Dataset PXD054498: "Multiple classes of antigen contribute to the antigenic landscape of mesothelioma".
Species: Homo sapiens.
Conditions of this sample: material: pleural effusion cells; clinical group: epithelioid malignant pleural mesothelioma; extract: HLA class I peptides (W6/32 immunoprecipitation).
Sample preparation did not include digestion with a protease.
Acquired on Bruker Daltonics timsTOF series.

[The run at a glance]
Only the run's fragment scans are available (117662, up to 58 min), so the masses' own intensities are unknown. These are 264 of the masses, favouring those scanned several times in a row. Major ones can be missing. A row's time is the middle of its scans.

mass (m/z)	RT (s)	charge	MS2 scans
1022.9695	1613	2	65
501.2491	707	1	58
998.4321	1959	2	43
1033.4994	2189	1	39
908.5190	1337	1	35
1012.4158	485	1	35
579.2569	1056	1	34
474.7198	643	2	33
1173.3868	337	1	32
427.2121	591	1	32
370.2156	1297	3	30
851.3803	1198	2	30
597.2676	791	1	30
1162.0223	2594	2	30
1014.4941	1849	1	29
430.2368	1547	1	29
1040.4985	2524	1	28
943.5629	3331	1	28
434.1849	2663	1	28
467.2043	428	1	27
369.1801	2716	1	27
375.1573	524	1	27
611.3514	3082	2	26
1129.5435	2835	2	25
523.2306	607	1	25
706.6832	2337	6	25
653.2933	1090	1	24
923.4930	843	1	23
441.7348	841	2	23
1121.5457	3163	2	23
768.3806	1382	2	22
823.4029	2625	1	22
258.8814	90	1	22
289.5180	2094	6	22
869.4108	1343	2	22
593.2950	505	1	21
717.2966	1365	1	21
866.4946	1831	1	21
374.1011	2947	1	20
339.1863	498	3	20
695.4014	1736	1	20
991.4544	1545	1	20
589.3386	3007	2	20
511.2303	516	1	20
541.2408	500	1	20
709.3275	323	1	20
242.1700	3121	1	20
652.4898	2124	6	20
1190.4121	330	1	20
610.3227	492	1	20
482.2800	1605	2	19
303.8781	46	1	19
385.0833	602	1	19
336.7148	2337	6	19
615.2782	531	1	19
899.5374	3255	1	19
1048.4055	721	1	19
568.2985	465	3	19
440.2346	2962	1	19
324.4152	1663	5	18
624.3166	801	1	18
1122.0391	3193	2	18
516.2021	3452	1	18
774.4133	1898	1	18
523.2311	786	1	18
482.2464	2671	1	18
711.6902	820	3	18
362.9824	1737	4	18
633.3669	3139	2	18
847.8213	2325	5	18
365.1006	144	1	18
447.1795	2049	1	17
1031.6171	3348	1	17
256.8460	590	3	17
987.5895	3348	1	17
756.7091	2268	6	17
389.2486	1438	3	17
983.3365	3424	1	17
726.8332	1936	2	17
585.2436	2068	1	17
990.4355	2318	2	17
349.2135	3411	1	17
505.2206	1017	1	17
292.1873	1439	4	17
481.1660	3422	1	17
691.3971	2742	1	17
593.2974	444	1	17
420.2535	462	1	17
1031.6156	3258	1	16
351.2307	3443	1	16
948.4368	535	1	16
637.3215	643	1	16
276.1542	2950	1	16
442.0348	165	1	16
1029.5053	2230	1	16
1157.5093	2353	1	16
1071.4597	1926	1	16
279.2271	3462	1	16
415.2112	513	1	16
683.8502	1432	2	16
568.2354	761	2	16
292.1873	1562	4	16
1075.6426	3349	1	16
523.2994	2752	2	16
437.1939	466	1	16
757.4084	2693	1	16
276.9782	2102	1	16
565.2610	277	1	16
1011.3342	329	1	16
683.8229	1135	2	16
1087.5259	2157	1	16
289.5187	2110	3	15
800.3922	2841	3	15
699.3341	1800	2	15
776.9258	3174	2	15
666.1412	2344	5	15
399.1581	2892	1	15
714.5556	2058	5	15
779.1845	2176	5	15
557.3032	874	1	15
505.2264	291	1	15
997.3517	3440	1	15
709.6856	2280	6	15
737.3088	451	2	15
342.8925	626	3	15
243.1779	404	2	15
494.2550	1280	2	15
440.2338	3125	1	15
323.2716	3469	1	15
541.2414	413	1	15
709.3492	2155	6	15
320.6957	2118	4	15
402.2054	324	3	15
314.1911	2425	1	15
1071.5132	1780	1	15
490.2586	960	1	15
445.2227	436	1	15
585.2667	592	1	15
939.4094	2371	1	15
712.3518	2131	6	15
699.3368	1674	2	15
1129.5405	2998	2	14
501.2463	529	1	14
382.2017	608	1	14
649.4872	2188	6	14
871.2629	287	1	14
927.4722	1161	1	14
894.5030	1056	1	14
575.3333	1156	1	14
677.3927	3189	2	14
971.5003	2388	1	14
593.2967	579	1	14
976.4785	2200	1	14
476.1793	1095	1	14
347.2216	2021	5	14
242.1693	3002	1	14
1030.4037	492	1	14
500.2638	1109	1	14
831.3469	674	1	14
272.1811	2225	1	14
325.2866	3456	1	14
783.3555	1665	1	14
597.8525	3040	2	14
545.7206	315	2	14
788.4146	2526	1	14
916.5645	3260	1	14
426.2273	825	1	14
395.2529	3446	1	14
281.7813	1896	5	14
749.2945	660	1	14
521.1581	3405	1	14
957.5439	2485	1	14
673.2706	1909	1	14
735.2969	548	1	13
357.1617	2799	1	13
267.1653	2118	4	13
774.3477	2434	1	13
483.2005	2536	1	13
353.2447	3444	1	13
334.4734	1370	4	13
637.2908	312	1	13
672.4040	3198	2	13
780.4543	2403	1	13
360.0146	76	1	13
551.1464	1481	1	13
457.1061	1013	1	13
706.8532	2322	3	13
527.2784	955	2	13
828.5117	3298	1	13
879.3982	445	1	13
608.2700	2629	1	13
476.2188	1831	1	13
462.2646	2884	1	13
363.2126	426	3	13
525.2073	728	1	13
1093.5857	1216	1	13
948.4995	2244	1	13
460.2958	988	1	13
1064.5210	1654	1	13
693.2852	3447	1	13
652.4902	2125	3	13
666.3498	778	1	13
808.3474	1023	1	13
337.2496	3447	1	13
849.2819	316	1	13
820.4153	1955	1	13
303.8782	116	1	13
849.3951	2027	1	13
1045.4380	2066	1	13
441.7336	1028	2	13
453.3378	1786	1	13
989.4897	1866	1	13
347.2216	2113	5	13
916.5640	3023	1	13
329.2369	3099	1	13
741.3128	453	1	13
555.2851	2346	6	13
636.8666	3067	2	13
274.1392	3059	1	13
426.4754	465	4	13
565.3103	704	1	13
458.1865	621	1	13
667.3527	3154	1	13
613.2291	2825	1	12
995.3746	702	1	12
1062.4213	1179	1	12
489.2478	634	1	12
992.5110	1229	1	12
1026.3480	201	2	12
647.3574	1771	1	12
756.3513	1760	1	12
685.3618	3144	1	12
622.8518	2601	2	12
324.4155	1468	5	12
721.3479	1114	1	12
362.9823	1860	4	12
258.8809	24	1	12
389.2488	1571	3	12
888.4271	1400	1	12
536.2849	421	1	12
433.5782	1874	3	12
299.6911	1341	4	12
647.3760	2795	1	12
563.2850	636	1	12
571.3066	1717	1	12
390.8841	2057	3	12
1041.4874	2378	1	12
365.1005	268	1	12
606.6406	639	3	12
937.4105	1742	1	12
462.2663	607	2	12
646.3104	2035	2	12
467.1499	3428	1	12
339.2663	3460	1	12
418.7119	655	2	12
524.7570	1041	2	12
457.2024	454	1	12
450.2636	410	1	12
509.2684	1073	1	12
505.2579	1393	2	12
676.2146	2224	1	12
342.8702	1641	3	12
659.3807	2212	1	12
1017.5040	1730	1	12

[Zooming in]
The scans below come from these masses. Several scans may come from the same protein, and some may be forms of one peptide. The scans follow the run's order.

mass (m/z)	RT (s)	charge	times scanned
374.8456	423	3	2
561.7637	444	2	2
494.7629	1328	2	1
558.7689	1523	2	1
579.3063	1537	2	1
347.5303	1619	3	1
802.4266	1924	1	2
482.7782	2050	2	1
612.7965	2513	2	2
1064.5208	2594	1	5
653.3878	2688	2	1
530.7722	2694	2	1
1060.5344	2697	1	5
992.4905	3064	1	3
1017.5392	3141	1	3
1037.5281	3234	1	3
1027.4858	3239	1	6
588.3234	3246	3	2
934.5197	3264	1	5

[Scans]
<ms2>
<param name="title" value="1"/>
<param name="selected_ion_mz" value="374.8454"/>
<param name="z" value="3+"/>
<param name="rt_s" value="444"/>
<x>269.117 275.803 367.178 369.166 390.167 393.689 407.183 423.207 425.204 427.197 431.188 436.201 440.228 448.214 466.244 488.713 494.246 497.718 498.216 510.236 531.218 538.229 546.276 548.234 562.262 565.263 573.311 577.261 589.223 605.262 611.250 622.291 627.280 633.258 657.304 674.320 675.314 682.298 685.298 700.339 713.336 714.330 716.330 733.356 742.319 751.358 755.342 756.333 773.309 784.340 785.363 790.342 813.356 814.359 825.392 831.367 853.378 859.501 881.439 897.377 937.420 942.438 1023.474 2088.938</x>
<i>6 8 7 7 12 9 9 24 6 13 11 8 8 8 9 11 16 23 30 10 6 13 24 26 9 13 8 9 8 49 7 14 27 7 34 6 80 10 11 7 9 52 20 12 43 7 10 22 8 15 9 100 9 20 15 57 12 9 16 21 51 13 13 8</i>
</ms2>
Ranked matches: {"KGFDERHAY": "very strong, 99%"}
Identified fragments:
- b6 2+, 367.178
- precursor-NH3 3+, 369.166
- y3, 390.167
- internal-ERH, 423.207
- b7-NH3 2+, 427.197
- b4-NH3, 431.188
- b4, 448.214
- y8-H2O 2+, 488.713
- internal-ERHA, 494.246
- y8 2+, 497.718
- internal-DERH, 538.229
- y4, 546.276
- internal-FDER, 548.234
- b5, 577.261
- y5-H2O, 657.304
- y5, 675.314
- b6-NH3, 716.330
- b6, 733.356
- y6-NH3, 773.309
- y6, 790.342
- b7-NH3, 853.378
- y7, 937.420

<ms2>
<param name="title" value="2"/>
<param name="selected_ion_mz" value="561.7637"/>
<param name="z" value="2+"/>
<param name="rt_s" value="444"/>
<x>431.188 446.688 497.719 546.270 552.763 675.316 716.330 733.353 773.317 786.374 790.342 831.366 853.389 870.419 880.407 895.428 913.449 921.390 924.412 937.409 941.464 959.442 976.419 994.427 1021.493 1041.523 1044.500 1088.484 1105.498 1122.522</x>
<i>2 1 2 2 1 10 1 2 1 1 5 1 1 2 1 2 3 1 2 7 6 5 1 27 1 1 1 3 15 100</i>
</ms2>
The same neutral mass as scan 1, in a different charge state and at about the same time. The peaks in common include scan 1's b6, y4, y5, y6, y7 and y8 2+.
Ranked matches: {"KGFDERHAY": "very strong, 99%"}
Identified fragments:
- b4-NH3, 431.188
- y8 2+, 497.719
- y4, 546.270
- precursor-H2O 2+, 552.763
- y5, 675.316
- b6-NH3, 716.330
- b6, 733.353
- y6-NH3, 773.317
- y6, 790.342
- b7-NH3, 853.389
- b7, 870.419
- a8, 913.449
- b8-NH3, 924.412
- y7, 937.409
- b8, 941.464
- y8-H2O, 976.419
- y8, 994.427
- precursor, 1122.522

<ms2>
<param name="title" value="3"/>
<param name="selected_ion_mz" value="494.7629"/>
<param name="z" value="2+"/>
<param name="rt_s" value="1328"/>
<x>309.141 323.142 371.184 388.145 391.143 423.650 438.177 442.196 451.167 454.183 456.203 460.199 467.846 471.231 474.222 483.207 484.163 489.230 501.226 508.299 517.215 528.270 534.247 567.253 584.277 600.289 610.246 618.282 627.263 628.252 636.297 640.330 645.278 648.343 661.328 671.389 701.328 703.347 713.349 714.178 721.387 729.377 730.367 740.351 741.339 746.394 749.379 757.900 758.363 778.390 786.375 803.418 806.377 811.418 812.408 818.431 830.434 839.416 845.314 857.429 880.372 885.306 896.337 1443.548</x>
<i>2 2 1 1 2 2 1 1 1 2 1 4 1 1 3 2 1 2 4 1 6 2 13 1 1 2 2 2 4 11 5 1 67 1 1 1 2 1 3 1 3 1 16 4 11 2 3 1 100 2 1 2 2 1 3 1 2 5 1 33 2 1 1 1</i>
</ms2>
Ranked matches: {"KESDGQLVL": "very strong, 99%"}
Identified fragments:
- b6 2+, 323.142
- internal-SDGQ, 388.145
- b4, 460.199
- a5, 489.230
- b5, 517.215
- b6-H2O, 627.263
- b6-NH3, 628.252
- b6, 645.278
- a7, 730.367
- b7-H2O, 740.351
- b7-NH3, 741.339
- b7, 758.363
- b8-H2O, 839.416
- b8, 857.429

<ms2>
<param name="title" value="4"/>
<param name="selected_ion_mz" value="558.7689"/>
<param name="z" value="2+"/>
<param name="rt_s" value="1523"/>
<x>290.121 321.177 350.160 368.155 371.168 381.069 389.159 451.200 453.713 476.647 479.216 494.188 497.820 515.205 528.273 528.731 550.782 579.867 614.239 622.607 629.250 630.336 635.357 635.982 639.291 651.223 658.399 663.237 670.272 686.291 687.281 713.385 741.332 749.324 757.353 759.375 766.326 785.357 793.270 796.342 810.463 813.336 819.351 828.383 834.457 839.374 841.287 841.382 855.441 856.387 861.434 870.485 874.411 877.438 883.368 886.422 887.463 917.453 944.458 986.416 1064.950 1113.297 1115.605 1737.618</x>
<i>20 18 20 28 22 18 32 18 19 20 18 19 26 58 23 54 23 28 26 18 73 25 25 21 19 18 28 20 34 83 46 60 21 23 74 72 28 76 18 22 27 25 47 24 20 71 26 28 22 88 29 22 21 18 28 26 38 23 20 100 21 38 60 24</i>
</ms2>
Ranked matches: {"TEHFNGVAEL": "very strong, 99%"}
Identified fragments:
- b3, 368.155
- b4, 515.205
- b5, 629.250
- b6, 686.291
- a7, 757.353
- b7, 785.357
- a8, 828.383
- b8-NH3, 839.374
- b8, 856.387
- y8, 886.422

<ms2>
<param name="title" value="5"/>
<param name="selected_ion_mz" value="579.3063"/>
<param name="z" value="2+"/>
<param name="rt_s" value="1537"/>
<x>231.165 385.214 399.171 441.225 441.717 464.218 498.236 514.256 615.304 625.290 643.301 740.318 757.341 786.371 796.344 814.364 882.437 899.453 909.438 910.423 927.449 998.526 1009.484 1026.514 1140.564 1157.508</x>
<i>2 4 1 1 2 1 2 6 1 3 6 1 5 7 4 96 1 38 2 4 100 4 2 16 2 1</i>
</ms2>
Ranked matches: {"REVEENGIVL": "very strong, 99%"}
Identified fragments:
- y2, 231.165
- b3, 385.214
- b7-NH3 2+, 399.171
- b8 2+, 464.218
- b4, 514.256
- a5, 615.304
- b5-H2O, 625.290
- b5, 643.301
- b6-NH3, 740.318
- b6, 757.341
- a7, 786.371
- b7-H2O, 796.344
- b7, 814.364
- a8, 899.453
- b8-H2O, 909.438
- b8-NH3, 910.423
- b8, 927.449
- a9, 998.526
- b9-NH3, 1009.484
- b9, 1026.514

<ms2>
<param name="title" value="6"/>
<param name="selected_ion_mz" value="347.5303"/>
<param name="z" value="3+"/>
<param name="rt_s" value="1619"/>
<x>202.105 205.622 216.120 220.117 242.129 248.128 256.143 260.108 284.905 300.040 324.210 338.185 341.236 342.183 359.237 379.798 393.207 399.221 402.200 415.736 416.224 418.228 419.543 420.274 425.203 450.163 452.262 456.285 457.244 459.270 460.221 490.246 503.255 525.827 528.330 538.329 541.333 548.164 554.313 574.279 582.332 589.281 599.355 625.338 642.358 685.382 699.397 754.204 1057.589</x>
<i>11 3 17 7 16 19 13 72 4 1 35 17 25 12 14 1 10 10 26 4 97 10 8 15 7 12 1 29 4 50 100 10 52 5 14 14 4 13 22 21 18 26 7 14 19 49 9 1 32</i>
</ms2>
Ranked matches: unassigned

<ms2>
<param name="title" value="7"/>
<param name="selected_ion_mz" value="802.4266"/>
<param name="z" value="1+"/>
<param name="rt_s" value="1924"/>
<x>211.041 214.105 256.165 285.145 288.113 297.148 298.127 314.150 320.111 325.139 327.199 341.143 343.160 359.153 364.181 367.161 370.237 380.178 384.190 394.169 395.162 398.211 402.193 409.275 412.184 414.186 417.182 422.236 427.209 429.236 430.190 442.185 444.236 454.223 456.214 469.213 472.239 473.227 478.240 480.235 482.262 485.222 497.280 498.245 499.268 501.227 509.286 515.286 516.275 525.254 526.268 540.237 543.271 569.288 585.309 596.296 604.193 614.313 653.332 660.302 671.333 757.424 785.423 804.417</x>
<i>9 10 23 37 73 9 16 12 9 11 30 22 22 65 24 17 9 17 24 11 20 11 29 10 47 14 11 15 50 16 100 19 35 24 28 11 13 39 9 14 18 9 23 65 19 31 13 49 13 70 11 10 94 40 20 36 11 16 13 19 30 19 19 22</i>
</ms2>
Ranked matches: {"SEAAALAGL": "very strong, 99%"}
Identified fragments:
- internal-AAL, 256.165
- b3, 288.113
- internal-AAAL, 327.199
- b4-H2O, 341.143
- internal-EAAA, 343.160
- b4, 359.153
- a5, 402.193
- b5-H2O, 412.184
- b5, 430.190
- a6, 515.286
- b6-H2O, 525.254
- b6, 543.271
- b7-H2O, 596.296
- b7, 614.313
- b8-H2O, 653.332
- b8, 671.333

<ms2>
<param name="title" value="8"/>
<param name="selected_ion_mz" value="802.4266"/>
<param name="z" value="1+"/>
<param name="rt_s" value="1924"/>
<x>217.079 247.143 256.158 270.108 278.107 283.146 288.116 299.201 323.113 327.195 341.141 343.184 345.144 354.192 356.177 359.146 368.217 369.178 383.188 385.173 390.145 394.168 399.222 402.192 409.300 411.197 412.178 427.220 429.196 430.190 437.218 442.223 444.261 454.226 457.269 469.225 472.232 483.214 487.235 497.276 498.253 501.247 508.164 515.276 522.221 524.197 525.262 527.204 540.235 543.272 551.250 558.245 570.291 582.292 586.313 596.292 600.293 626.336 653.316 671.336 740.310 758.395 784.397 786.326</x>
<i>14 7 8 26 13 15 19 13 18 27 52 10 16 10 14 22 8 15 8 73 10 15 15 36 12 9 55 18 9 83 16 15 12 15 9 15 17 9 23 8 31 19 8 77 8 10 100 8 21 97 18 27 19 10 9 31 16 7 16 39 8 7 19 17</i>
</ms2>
Same precursor as scan 7 and at about the same time. Shared peaks include scan 7's b3, b4, b5, b6 and b8.
Ranked matches: {"SEAAALAGL": "moderate, 80%", "EASAAAVAL": "very weak, 15%"}
Different peptides fit this precursor.
Identified fragments, taking the likeliest candidate:
- b2, 217.079
- internal-AAL, 256.158
- b3, 288.116
- internal-AAAL, 327.195
- b4-H2O, 341.141
- b4, 359.146
- a5, 402.192
- b5-H2O, 412.178
- b5, 430.190
- a6, 515.276
- b6-H2O, 525.262
- b6, 543.272
- b7-H2O, 596.292
- b8-H2O, 653.316
- b8, 671.336
- precursor-H2O, 784.397

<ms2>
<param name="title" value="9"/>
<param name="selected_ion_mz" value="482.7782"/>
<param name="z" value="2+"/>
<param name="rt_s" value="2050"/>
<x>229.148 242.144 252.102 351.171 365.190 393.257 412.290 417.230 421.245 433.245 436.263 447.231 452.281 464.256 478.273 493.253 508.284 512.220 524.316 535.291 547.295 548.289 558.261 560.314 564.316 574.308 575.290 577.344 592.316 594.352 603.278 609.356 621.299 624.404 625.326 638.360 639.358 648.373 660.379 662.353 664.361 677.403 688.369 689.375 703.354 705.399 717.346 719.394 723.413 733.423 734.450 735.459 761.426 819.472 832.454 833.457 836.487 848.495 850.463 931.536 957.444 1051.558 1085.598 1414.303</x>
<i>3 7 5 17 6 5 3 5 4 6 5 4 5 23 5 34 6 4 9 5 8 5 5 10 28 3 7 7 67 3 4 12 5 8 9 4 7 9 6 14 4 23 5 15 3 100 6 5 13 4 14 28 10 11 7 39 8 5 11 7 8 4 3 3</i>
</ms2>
Ranked matches: {"GAINHVLQL": "very strong, 99%"}
Identified fragments:
- b3, 242.144
- internal-NHV, 351.171
- internal-INH, 365.190
- b8 2+, 417.230
- internal-INHV, 464.256
- internal-HVLQ, 478.273
- b5, 493.253
- a6, 564.316
- b6-H2O, 574.308
- b6-NH3, 575.290
- b6, 592.316
- y5, 609.356
- a7, 677.403
- b7-NH3, 688.369
- b7, 705.399
- y6, 723.413
- y7-NH3, 819.472
- b8, 833.457
- y7, 836.487

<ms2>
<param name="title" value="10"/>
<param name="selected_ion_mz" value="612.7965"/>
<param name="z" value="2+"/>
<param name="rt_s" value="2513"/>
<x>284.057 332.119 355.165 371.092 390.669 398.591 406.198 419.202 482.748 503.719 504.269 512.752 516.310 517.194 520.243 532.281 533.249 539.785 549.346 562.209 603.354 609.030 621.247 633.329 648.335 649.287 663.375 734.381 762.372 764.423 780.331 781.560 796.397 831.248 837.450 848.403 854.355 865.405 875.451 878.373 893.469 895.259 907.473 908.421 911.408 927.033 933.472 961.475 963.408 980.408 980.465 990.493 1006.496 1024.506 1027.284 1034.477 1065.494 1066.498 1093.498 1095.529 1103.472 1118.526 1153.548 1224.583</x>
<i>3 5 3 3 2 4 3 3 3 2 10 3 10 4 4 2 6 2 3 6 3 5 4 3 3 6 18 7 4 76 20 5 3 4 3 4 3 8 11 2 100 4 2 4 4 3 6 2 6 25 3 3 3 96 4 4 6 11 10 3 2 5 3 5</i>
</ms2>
Ranked matches: {"AEMETFRDIL": "very strong, 99%"}
Identified fragments:
- b3, 332.119
- internal-FRD, 419.202
- y8 2+, 512.752
- y4, 516.310
- internal-TFRD, 520.243
- internal-FRDI, 532.281
- b5, 562.209
- y5, 663.375
- y6, 764.423
- y7-H2O, 875.451
- y7, 893.469
- b8, 980.408
- y8-H2O, 1006.496
- y8, 1024.506
- a9, 1065.494
- b9, 1093.498
- y9, 1153.548
- precursor, 1224.583

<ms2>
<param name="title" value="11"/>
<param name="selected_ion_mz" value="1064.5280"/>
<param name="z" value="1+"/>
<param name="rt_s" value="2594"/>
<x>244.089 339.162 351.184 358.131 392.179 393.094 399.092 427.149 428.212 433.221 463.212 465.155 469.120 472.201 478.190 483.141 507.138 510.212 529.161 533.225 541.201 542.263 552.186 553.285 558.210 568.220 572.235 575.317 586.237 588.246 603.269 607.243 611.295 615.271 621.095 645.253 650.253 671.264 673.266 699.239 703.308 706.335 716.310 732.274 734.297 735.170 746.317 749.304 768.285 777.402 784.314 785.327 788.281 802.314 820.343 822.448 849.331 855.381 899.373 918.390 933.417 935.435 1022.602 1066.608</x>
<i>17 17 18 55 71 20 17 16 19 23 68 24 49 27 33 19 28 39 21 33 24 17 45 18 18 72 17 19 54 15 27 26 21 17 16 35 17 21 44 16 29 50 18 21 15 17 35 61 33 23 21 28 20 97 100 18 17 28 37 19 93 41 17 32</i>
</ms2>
Ranked matches: {"NENLDYAIL": "very strong, 99%"}
Identified fragments:
- b2, 244.089
- b3, 358.131
- internal-LDY, 392.179
- internal-LDYA, 463.212
- internal-ENLD, 472.201
- b5, 586.237
- b6-NH3, 732.274
- b6, 749.304
- b7, 820.343
- b8, 933.417

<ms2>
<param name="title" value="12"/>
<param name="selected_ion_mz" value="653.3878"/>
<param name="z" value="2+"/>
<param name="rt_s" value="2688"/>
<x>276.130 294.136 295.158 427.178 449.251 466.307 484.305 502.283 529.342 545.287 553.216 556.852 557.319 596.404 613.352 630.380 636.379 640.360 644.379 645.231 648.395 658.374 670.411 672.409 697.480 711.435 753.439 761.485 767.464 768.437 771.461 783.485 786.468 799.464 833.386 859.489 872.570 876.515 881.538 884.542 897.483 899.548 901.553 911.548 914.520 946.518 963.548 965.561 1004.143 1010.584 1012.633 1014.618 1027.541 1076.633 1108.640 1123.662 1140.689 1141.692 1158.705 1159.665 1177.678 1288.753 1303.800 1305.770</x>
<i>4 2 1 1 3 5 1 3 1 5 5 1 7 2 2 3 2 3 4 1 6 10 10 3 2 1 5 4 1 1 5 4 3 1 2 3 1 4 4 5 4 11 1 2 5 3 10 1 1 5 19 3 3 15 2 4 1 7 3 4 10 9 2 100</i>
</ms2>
Ranked matches: {"KTLSDIKLLQF": "very strong, 99%"}
Identified fragments:
- y2-H2O, 276.130
- b5, 545.287
- a6, 630.380
- b6-H2O, 640.360
- precursor-H2O 2+, 644.379
- y5, 648.395
- b6, 658.374
- y6, 761.485
- b7, 786.468
- y7-NH3, 859.489
- y7, 876.515
- b8-H2O, 881.538
- b8, 899.548
- y8-NH3, 946.518
- y8, 963.548
- b9, 1012.633
- y9, 1076.633
- b10-NH3, 1123.662
- b10, 1140.689
- y10-H2O, 1159.665
- y10, 1177.678
- precursor, 1305.770

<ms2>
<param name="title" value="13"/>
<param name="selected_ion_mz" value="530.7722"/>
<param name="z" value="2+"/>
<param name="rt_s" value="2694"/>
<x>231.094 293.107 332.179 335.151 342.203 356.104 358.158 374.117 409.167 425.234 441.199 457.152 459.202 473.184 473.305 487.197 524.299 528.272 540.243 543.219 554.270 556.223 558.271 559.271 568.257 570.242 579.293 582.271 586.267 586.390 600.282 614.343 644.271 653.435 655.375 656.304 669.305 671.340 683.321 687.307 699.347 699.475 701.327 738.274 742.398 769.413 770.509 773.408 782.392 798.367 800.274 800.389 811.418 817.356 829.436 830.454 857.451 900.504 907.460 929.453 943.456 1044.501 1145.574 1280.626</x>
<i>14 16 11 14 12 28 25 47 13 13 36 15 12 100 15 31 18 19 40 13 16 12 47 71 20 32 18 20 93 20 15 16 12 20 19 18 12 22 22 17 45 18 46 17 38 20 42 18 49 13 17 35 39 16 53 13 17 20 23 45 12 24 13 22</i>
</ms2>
Ranked matches: {"VEEDIITEL": "very strong, 99%"}
Identified fragments:
- internal-DII, 342.203
- internal-EED-H2O, 356.104
- b3, 358.158
- internal-EED, 374.117
- b4, 473.184
- internal-EEDI, 487.197
- a5, 558.271
- b5-H2O, 568.257
- b5, 586.267
- b6, 699.347
- b7-H2O, 782.392
- b7, 800.389
- b8, 929.453
- y8-H2O, 943.456

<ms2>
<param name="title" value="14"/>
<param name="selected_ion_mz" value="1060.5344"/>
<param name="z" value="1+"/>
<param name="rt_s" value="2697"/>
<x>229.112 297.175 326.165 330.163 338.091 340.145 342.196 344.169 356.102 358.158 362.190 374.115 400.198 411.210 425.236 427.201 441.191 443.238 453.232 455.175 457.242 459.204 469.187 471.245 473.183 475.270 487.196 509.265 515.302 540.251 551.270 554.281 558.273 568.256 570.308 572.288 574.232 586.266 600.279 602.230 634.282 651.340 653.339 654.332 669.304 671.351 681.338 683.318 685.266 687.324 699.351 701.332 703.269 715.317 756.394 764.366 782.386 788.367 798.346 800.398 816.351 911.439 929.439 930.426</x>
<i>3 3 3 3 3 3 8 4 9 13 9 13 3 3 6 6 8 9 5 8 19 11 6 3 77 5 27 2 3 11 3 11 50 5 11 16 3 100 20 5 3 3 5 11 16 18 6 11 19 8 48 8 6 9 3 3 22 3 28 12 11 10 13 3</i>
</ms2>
Same neutral mass as scan 13, in a different charge state and at about the same time. Recurring here: that scan's b3, b4, b5, b6, b7 and b8.
Ranked matches: {"VEEDIITEL": "very strong, 99%"}
Identified fragments:
- internal-DI, 229.112
- a3, 330.163
- internal-DII, 342.196
- internal-EED-H2O, 356.102
- b3, 358.158
- y3, 362.190
- internal-EED, 374.115
- b4-H2O, 455.175
- internal-EDII, 471.245
- b4, 473.183
- y4, 475.270
- internal-EEDI, 487.196
- a5, 558.273
- b5-H2O, 568.256
- b5, 586.266
- a6, 671.351
- b6-H2O, 681.338
- b6, 699.351
- b7-H2O, 782.386
- b7, 800.398
- b8-H2O, 911.439
- b8, 929.439

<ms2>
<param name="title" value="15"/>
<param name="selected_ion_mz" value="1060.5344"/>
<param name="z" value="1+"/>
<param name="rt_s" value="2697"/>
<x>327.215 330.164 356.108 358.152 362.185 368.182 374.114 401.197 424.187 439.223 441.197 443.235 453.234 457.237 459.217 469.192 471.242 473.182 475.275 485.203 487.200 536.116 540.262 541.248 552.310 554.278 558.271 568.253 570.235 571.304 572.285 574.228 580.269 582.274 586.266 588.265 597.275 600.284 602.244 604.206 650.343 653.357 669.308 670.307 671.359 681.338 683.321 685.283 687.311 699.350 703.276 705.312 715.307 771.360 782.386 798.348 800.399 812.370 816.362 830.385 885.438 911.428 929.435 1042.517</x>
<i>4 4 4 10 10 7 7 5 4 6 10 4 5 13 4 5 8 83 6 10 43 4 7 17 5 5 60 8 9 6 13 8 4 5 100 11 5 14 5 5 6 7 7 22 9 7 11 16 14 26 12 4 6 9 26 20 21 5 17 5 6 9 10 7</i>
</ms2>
The same precursor as scan 14 and at about the same time. Shared peaks include that scan's b3, b4, b5, b6, b7, b8, y3 and y4.
Ranked matches: {"VEEDIITEL": "moderate, 80%", "LDEEVTIEI": "very weak, 20%"}
Different peptides fit this precursor.
Identified fragments, taking the likeliest candidate:
- a3, 330.164
- internal-EED-H2O, 356.108
- b3, 358.152
- y3, 362.185
- internal-EED, 374.114
- internal-EDII, 471.242
- b4, 473.182
- y4, 475.275
- internal-EEDI, 487.200
- a5, 558.271
- b5-H2O, 568.253
- b5, 586.266
- a6, 671.359
- b6-H2O, 681.338
- b6, 699.350
- b7-H2O, 782.386
- b7, 800.399
- b8-H2O, 911.428
- b8, 929.435
- precursor-H2O, 1042.517

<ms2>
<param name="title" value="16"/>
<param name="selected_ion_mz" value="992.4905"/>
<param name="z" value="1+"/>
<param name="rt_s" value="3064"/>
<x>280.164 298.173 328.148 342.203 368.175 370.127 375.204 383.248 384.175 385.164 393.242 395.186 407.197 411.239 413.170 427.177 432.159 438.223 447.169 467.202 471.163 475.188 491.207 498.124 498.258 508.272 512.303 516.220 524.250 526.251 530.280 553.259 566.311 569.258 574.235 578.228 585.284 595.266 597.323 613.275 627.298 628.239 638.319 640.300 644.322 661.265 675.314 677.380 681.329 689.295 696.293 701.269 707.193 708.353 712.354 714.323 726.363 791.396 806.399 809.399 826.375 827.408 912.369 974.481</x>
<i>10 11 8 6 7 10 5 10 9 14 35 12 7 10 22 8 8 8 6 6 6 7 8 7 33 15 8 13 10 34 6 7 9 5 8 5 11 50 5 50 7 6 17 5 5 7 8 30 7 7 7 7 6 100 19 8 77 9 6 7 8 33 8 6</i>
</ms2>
Ranked matches: {"AEDPLSITF": "very strong, 99%"}
Identified fragments:
- internal-PLS-H2O, 280.164
- internal-PLS, 298.173
- a4, 385.164
- b4, 413.170
- a5, 498.258
- internal-PLSIT, 512.303
- b5, 526.251
- a6, 585.284
- b6-H2O, 595.266
- b6, 613.275
- y6, 677.380
- b7-H2O, 708.353
- b7, 726.363
- b8-H2O, 809.399
- b8, 827.408
- precursor-H2O, 974.481

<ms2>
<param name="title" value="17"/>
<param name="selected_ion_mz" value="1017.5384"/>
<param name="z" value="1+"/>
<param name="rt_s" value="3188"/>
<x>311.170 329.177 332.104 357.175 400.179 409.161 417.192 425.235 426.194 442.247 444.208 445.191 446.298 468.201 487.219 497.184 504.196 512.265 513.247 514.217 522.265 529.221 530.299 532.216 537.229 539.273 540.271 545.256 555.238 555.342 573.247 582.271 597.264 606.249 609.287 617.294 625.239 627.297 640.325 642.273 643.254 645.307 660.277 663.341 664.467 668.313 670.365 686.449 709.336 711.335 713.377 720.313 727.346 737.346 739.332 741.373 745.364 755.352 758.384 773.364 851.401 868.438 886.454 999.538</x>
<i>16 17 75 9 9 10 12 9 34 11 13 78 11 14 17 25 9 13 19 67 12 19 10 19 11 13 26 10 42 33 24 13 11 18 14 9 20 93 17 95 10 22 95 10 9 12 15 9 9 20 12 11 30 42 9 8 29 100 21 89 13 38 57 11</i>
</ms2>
Ranked matches: {"SEDLQSLLL": "strong, 95%"}
Identified fragments:
- internal-LQS-H2O, 311.170
- internal-LQS, 329.177
- b3, 332.104
- internal-DLQ, 357.175
- a4, 417.192
- internal-DLQS, 444.208
- b4, 445.191
- a5, 545.256
- b5-H2O, 555.238
- y5-H2O, 555.342
- b5, 573.247
- b6-H2O, 642.273
- b6-NH3, 643.254
- b6, 660.277
- y6, 686.449
- a7, 745.364
- b7-H2O, 755.352
- b7, 773.364
- b8-H2O, 868.438
- b8, 886.454
- precursor-H2O, 999.538

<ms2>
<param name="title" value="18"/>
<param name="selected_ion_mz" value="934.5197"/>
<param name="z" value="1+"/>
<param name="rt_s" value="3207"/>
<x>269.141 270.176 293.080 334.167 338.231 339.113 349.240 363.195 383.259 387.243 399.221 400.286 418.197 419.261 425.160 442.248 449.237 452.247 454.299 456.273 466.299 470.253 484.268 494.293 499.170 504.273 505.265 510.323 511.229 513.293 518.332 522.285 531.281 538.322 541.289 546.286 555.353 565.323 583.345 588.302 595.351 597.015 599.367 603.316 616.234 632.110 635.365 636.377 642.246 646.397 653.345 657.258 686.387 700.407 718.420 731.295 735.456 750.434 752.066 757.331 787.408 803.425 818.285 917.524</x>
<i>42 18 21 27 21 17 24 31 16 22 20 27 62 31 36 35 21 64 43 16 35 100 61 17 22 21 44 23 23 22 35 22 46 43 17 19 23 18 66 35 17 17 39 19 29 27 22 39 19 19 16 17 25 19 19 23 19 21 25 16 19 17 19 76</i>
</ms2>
Ranked matches: {"AEVLGLYGL": "very strong, 99%"}
Identified fragments:
- internal-VLG, 270.176
- y3-H2O, 334.167
- internal-VLGL, 383.259
- internal-EVLG, 399.221
- b5-H2O, 452.247
- b5, 470.253
- y5, 522.285
- b6-H2O, 565.323
- b6, 583.345
- y6, 635.365
- b8, 803.425

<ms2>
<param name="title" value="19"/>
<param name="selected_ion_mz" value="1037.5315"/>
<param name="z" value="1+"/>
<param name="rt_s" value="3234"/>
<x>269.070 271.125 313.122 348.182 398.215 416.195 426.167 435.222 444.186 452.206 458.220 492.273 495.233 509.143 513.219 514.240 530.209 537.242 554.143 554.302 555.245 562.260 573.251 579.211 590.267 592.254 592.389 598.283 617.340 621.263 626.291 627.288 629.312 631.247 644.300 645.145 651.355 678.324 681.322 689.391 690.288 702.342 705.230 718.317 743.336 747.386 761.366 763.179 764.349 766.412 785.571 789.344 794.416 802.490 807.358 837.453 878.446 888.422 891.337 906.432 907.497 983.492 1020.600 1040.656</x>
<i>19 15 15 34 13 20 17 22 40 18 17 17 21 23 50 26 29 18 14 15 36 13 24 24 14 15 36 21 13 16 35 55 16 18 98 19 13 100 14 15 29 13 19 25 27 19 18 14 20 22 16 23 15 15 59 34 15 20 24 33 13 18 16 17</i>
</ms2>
Ranked matches: {"AEWGSLYVL": "strong, 95%"}
Identified fragments:
- a4, 416.195
- b4-H2O, 426.167
- b4, 444.186
- b5-H2O, 513.219
- b6-H2O, 626.291
- b6, 644.300
- y6, 651.355
- b7-H2O, 789.344
- b7, 807.358
- y7, 837.453
- a8, 878.446
- b8-H2O, 888.422
- b8, 906.432

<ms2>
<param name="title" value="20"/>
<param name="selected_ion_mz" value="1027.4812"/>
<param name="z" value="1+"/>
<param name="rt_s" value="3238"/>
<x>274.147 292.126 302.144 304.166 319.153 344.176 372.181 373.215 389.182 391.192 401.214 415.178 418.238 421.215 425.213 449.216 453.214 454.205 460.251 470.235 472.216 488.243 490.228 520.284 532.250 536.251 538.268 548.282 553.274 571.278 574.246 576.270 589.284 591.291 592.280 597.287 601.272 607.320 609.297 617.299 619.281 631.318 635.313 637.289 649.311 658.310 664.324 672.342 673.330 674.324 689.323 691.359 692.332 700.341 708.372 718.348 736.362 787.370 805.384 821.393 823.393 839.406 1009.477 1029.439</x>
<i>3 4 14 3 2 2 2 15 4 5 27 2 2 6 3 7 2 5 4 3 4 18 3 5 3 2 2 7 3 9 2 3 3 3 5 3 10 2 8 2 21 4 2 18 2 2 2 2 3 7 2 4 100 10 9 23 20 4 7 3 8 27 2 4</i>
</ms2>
Ranked matches: {"STFPGFVSW": "very strong, 99%"}
Identified fragments:
- y2, 292.126
- internal-FPG, 302.144
- internal-GFV, 304.166
- y3, 391.192
- internal-PGFV, 401.214
- internal-FPGF, 449.216
- b5-H2O, 472.216
- internal-PGFVS, 488.243
- b5, 490.228
- y4, 538.268
- a6, 609.297
- b6-H2O, 619.281
- b6, 637.289
- y6-H2O, 674.324
- y6, 692.332
- a7, 708.372
- b7-H2O, 718.348
- b7, 736.362
- b8-H2O, 805.384
- y7-H2O, 821.393
- b8, 823.393
- y7, 839.406
- precursor-H2O, 1009.477

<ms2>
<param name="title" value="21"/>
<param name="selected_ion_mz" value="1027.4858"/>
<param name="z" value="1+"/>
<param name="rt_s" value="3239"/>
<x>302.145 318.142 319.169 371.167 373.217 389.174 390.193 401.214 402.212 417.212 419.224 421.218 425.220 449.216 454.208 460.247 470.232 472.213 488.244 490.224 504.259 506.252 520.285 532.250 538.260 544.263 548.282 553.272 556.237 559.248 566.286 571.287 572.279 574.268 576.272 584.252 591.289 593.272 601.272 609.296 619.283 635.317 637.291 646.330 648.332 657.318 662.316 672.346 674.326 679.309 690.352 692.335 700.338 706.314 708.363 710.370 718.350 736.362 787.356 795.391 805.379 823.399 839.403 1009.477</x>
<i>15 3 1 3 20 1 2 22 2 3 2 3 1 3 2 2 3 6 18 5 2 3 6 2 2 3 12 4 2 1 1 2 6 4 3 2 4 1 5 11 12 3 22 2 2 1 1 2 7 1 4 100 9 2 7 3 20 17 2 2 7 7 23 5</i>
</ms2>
Same precursor as scan 20 and at about the same time. Recurring here: that scan's b5, b6, b7, b8, y4, y6 and y7.
Ranked matches: {"STFPGFVSW": "very strong, 99%"}
Identified fragments:
- internal-FPG, 302.145
- internal-PGFV, 401.214
- internal-PGFV M+1, 402.212
- internal-FPGF, 449.216
- b5-H2O, 472.213
- internal-PGFVS, 488.244
- b5, 490.224
- y4, 538.260
- a6, 609.296
- b6-H2O, 619.283
- b6, 637.291
- y6-H2O, 674.326
- y6, 692.335
- a7, 708.363
- b7-H2O, 718.350
- b7, 736.362
- a8, 795.391
- b8-H2O, 805.379
- b8, 823.399
- y7, 839.403
- precursor-H2O, 1009.477

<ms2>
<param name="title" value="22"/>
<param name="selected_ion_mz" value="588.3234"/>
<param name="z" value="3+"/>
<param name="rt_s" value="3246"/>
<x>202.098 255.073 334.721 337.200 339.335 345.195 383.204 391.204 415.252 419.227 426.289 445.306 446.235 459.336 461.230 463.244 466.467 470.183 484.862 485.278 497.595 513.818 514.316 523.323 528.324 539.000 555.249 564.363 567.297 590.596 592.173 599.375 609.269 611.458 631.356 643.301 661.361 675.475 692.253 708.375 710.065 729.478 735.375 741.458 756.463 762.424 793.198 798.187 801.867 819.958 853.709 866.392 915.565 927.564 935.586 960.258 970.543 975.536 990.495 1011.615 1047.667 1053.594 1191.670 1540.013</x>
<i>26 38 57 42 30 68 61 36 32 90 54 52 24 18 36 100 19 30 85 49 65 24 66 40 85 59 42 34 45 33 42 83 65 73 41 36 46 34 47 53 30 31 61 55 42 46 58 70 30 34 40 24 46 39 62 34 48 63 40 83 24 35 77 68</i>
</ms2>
Ranked matches: unknown

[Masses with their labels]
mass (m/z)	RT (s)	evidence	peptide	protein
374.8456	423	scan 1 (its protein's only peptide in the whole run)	KGFDERHAY	TNKS (or a close relative) (rests on one peptide)
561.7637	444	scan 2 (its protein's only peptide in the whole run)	KGFDERHAY	TNKS (or a close relative) (rests on one peptide)
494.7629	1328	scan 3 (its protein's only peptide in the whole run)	KESDGQLVL	SMCR8 (rests on one peptide)
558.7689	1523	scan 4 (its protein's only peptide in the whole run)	TEHFNGVAEL	PPP2R5E (or a close relative) (rests on one peptide)
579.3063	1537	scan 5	REVEENGIVL	CERT1
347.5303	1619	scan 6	not assigned	-
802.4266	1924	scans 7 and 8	SEAAALAGL	DHX58
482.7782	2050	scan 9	GAINHVLQL	DHX58
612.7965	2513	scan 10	AEMETFRDIL	CERT1
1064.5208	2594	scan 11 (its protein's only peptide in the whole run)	NENLDYAIL	FAM111B (rests on one peptide)
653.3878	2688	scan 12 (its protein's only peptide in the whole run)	KTLSDIKLLQF	FPGT (rests on one peptide)
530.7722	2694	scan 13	VEEDIITEL	ATF7IP
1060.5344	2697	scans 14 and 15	VEEDIITEL	ATF7IP
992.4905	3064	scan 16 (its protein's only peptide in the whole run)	AEDPLSITF	PTPRK (rests on one peptide)
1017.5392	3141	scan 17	SEDLQSLLL	CASP9
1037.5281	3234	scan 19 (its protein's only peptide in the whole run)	AEWGSLYVL	VPS11 (rests on one peptide)
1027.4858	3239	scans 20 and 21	STFPGFVSW	CASP9
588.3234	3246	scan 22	not assigned	-
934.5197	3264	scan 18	AEVLGLYGL	ATP6V0C

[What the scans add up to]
- Scans 5 and 10: 2 peptides of Ceramide transfer protein (CERT1, Q9Y5P4). These scans cover residues 162-171 and 432-441 of its 624 residues.
- Scans 7 and 9: 2 peptides of ATP-dependent RNA helicase DHX58 (DHX58, Q96C10). These scans cover residues 180-188 and 266-274 of its 678 residues. Scan 8 may belong here too.
- Scans 17, 20 and 21: 2 peptides of Caspase-9 (CASP9, P55211). These scans cover residues 346-354 and 377-385 of its 416 residues.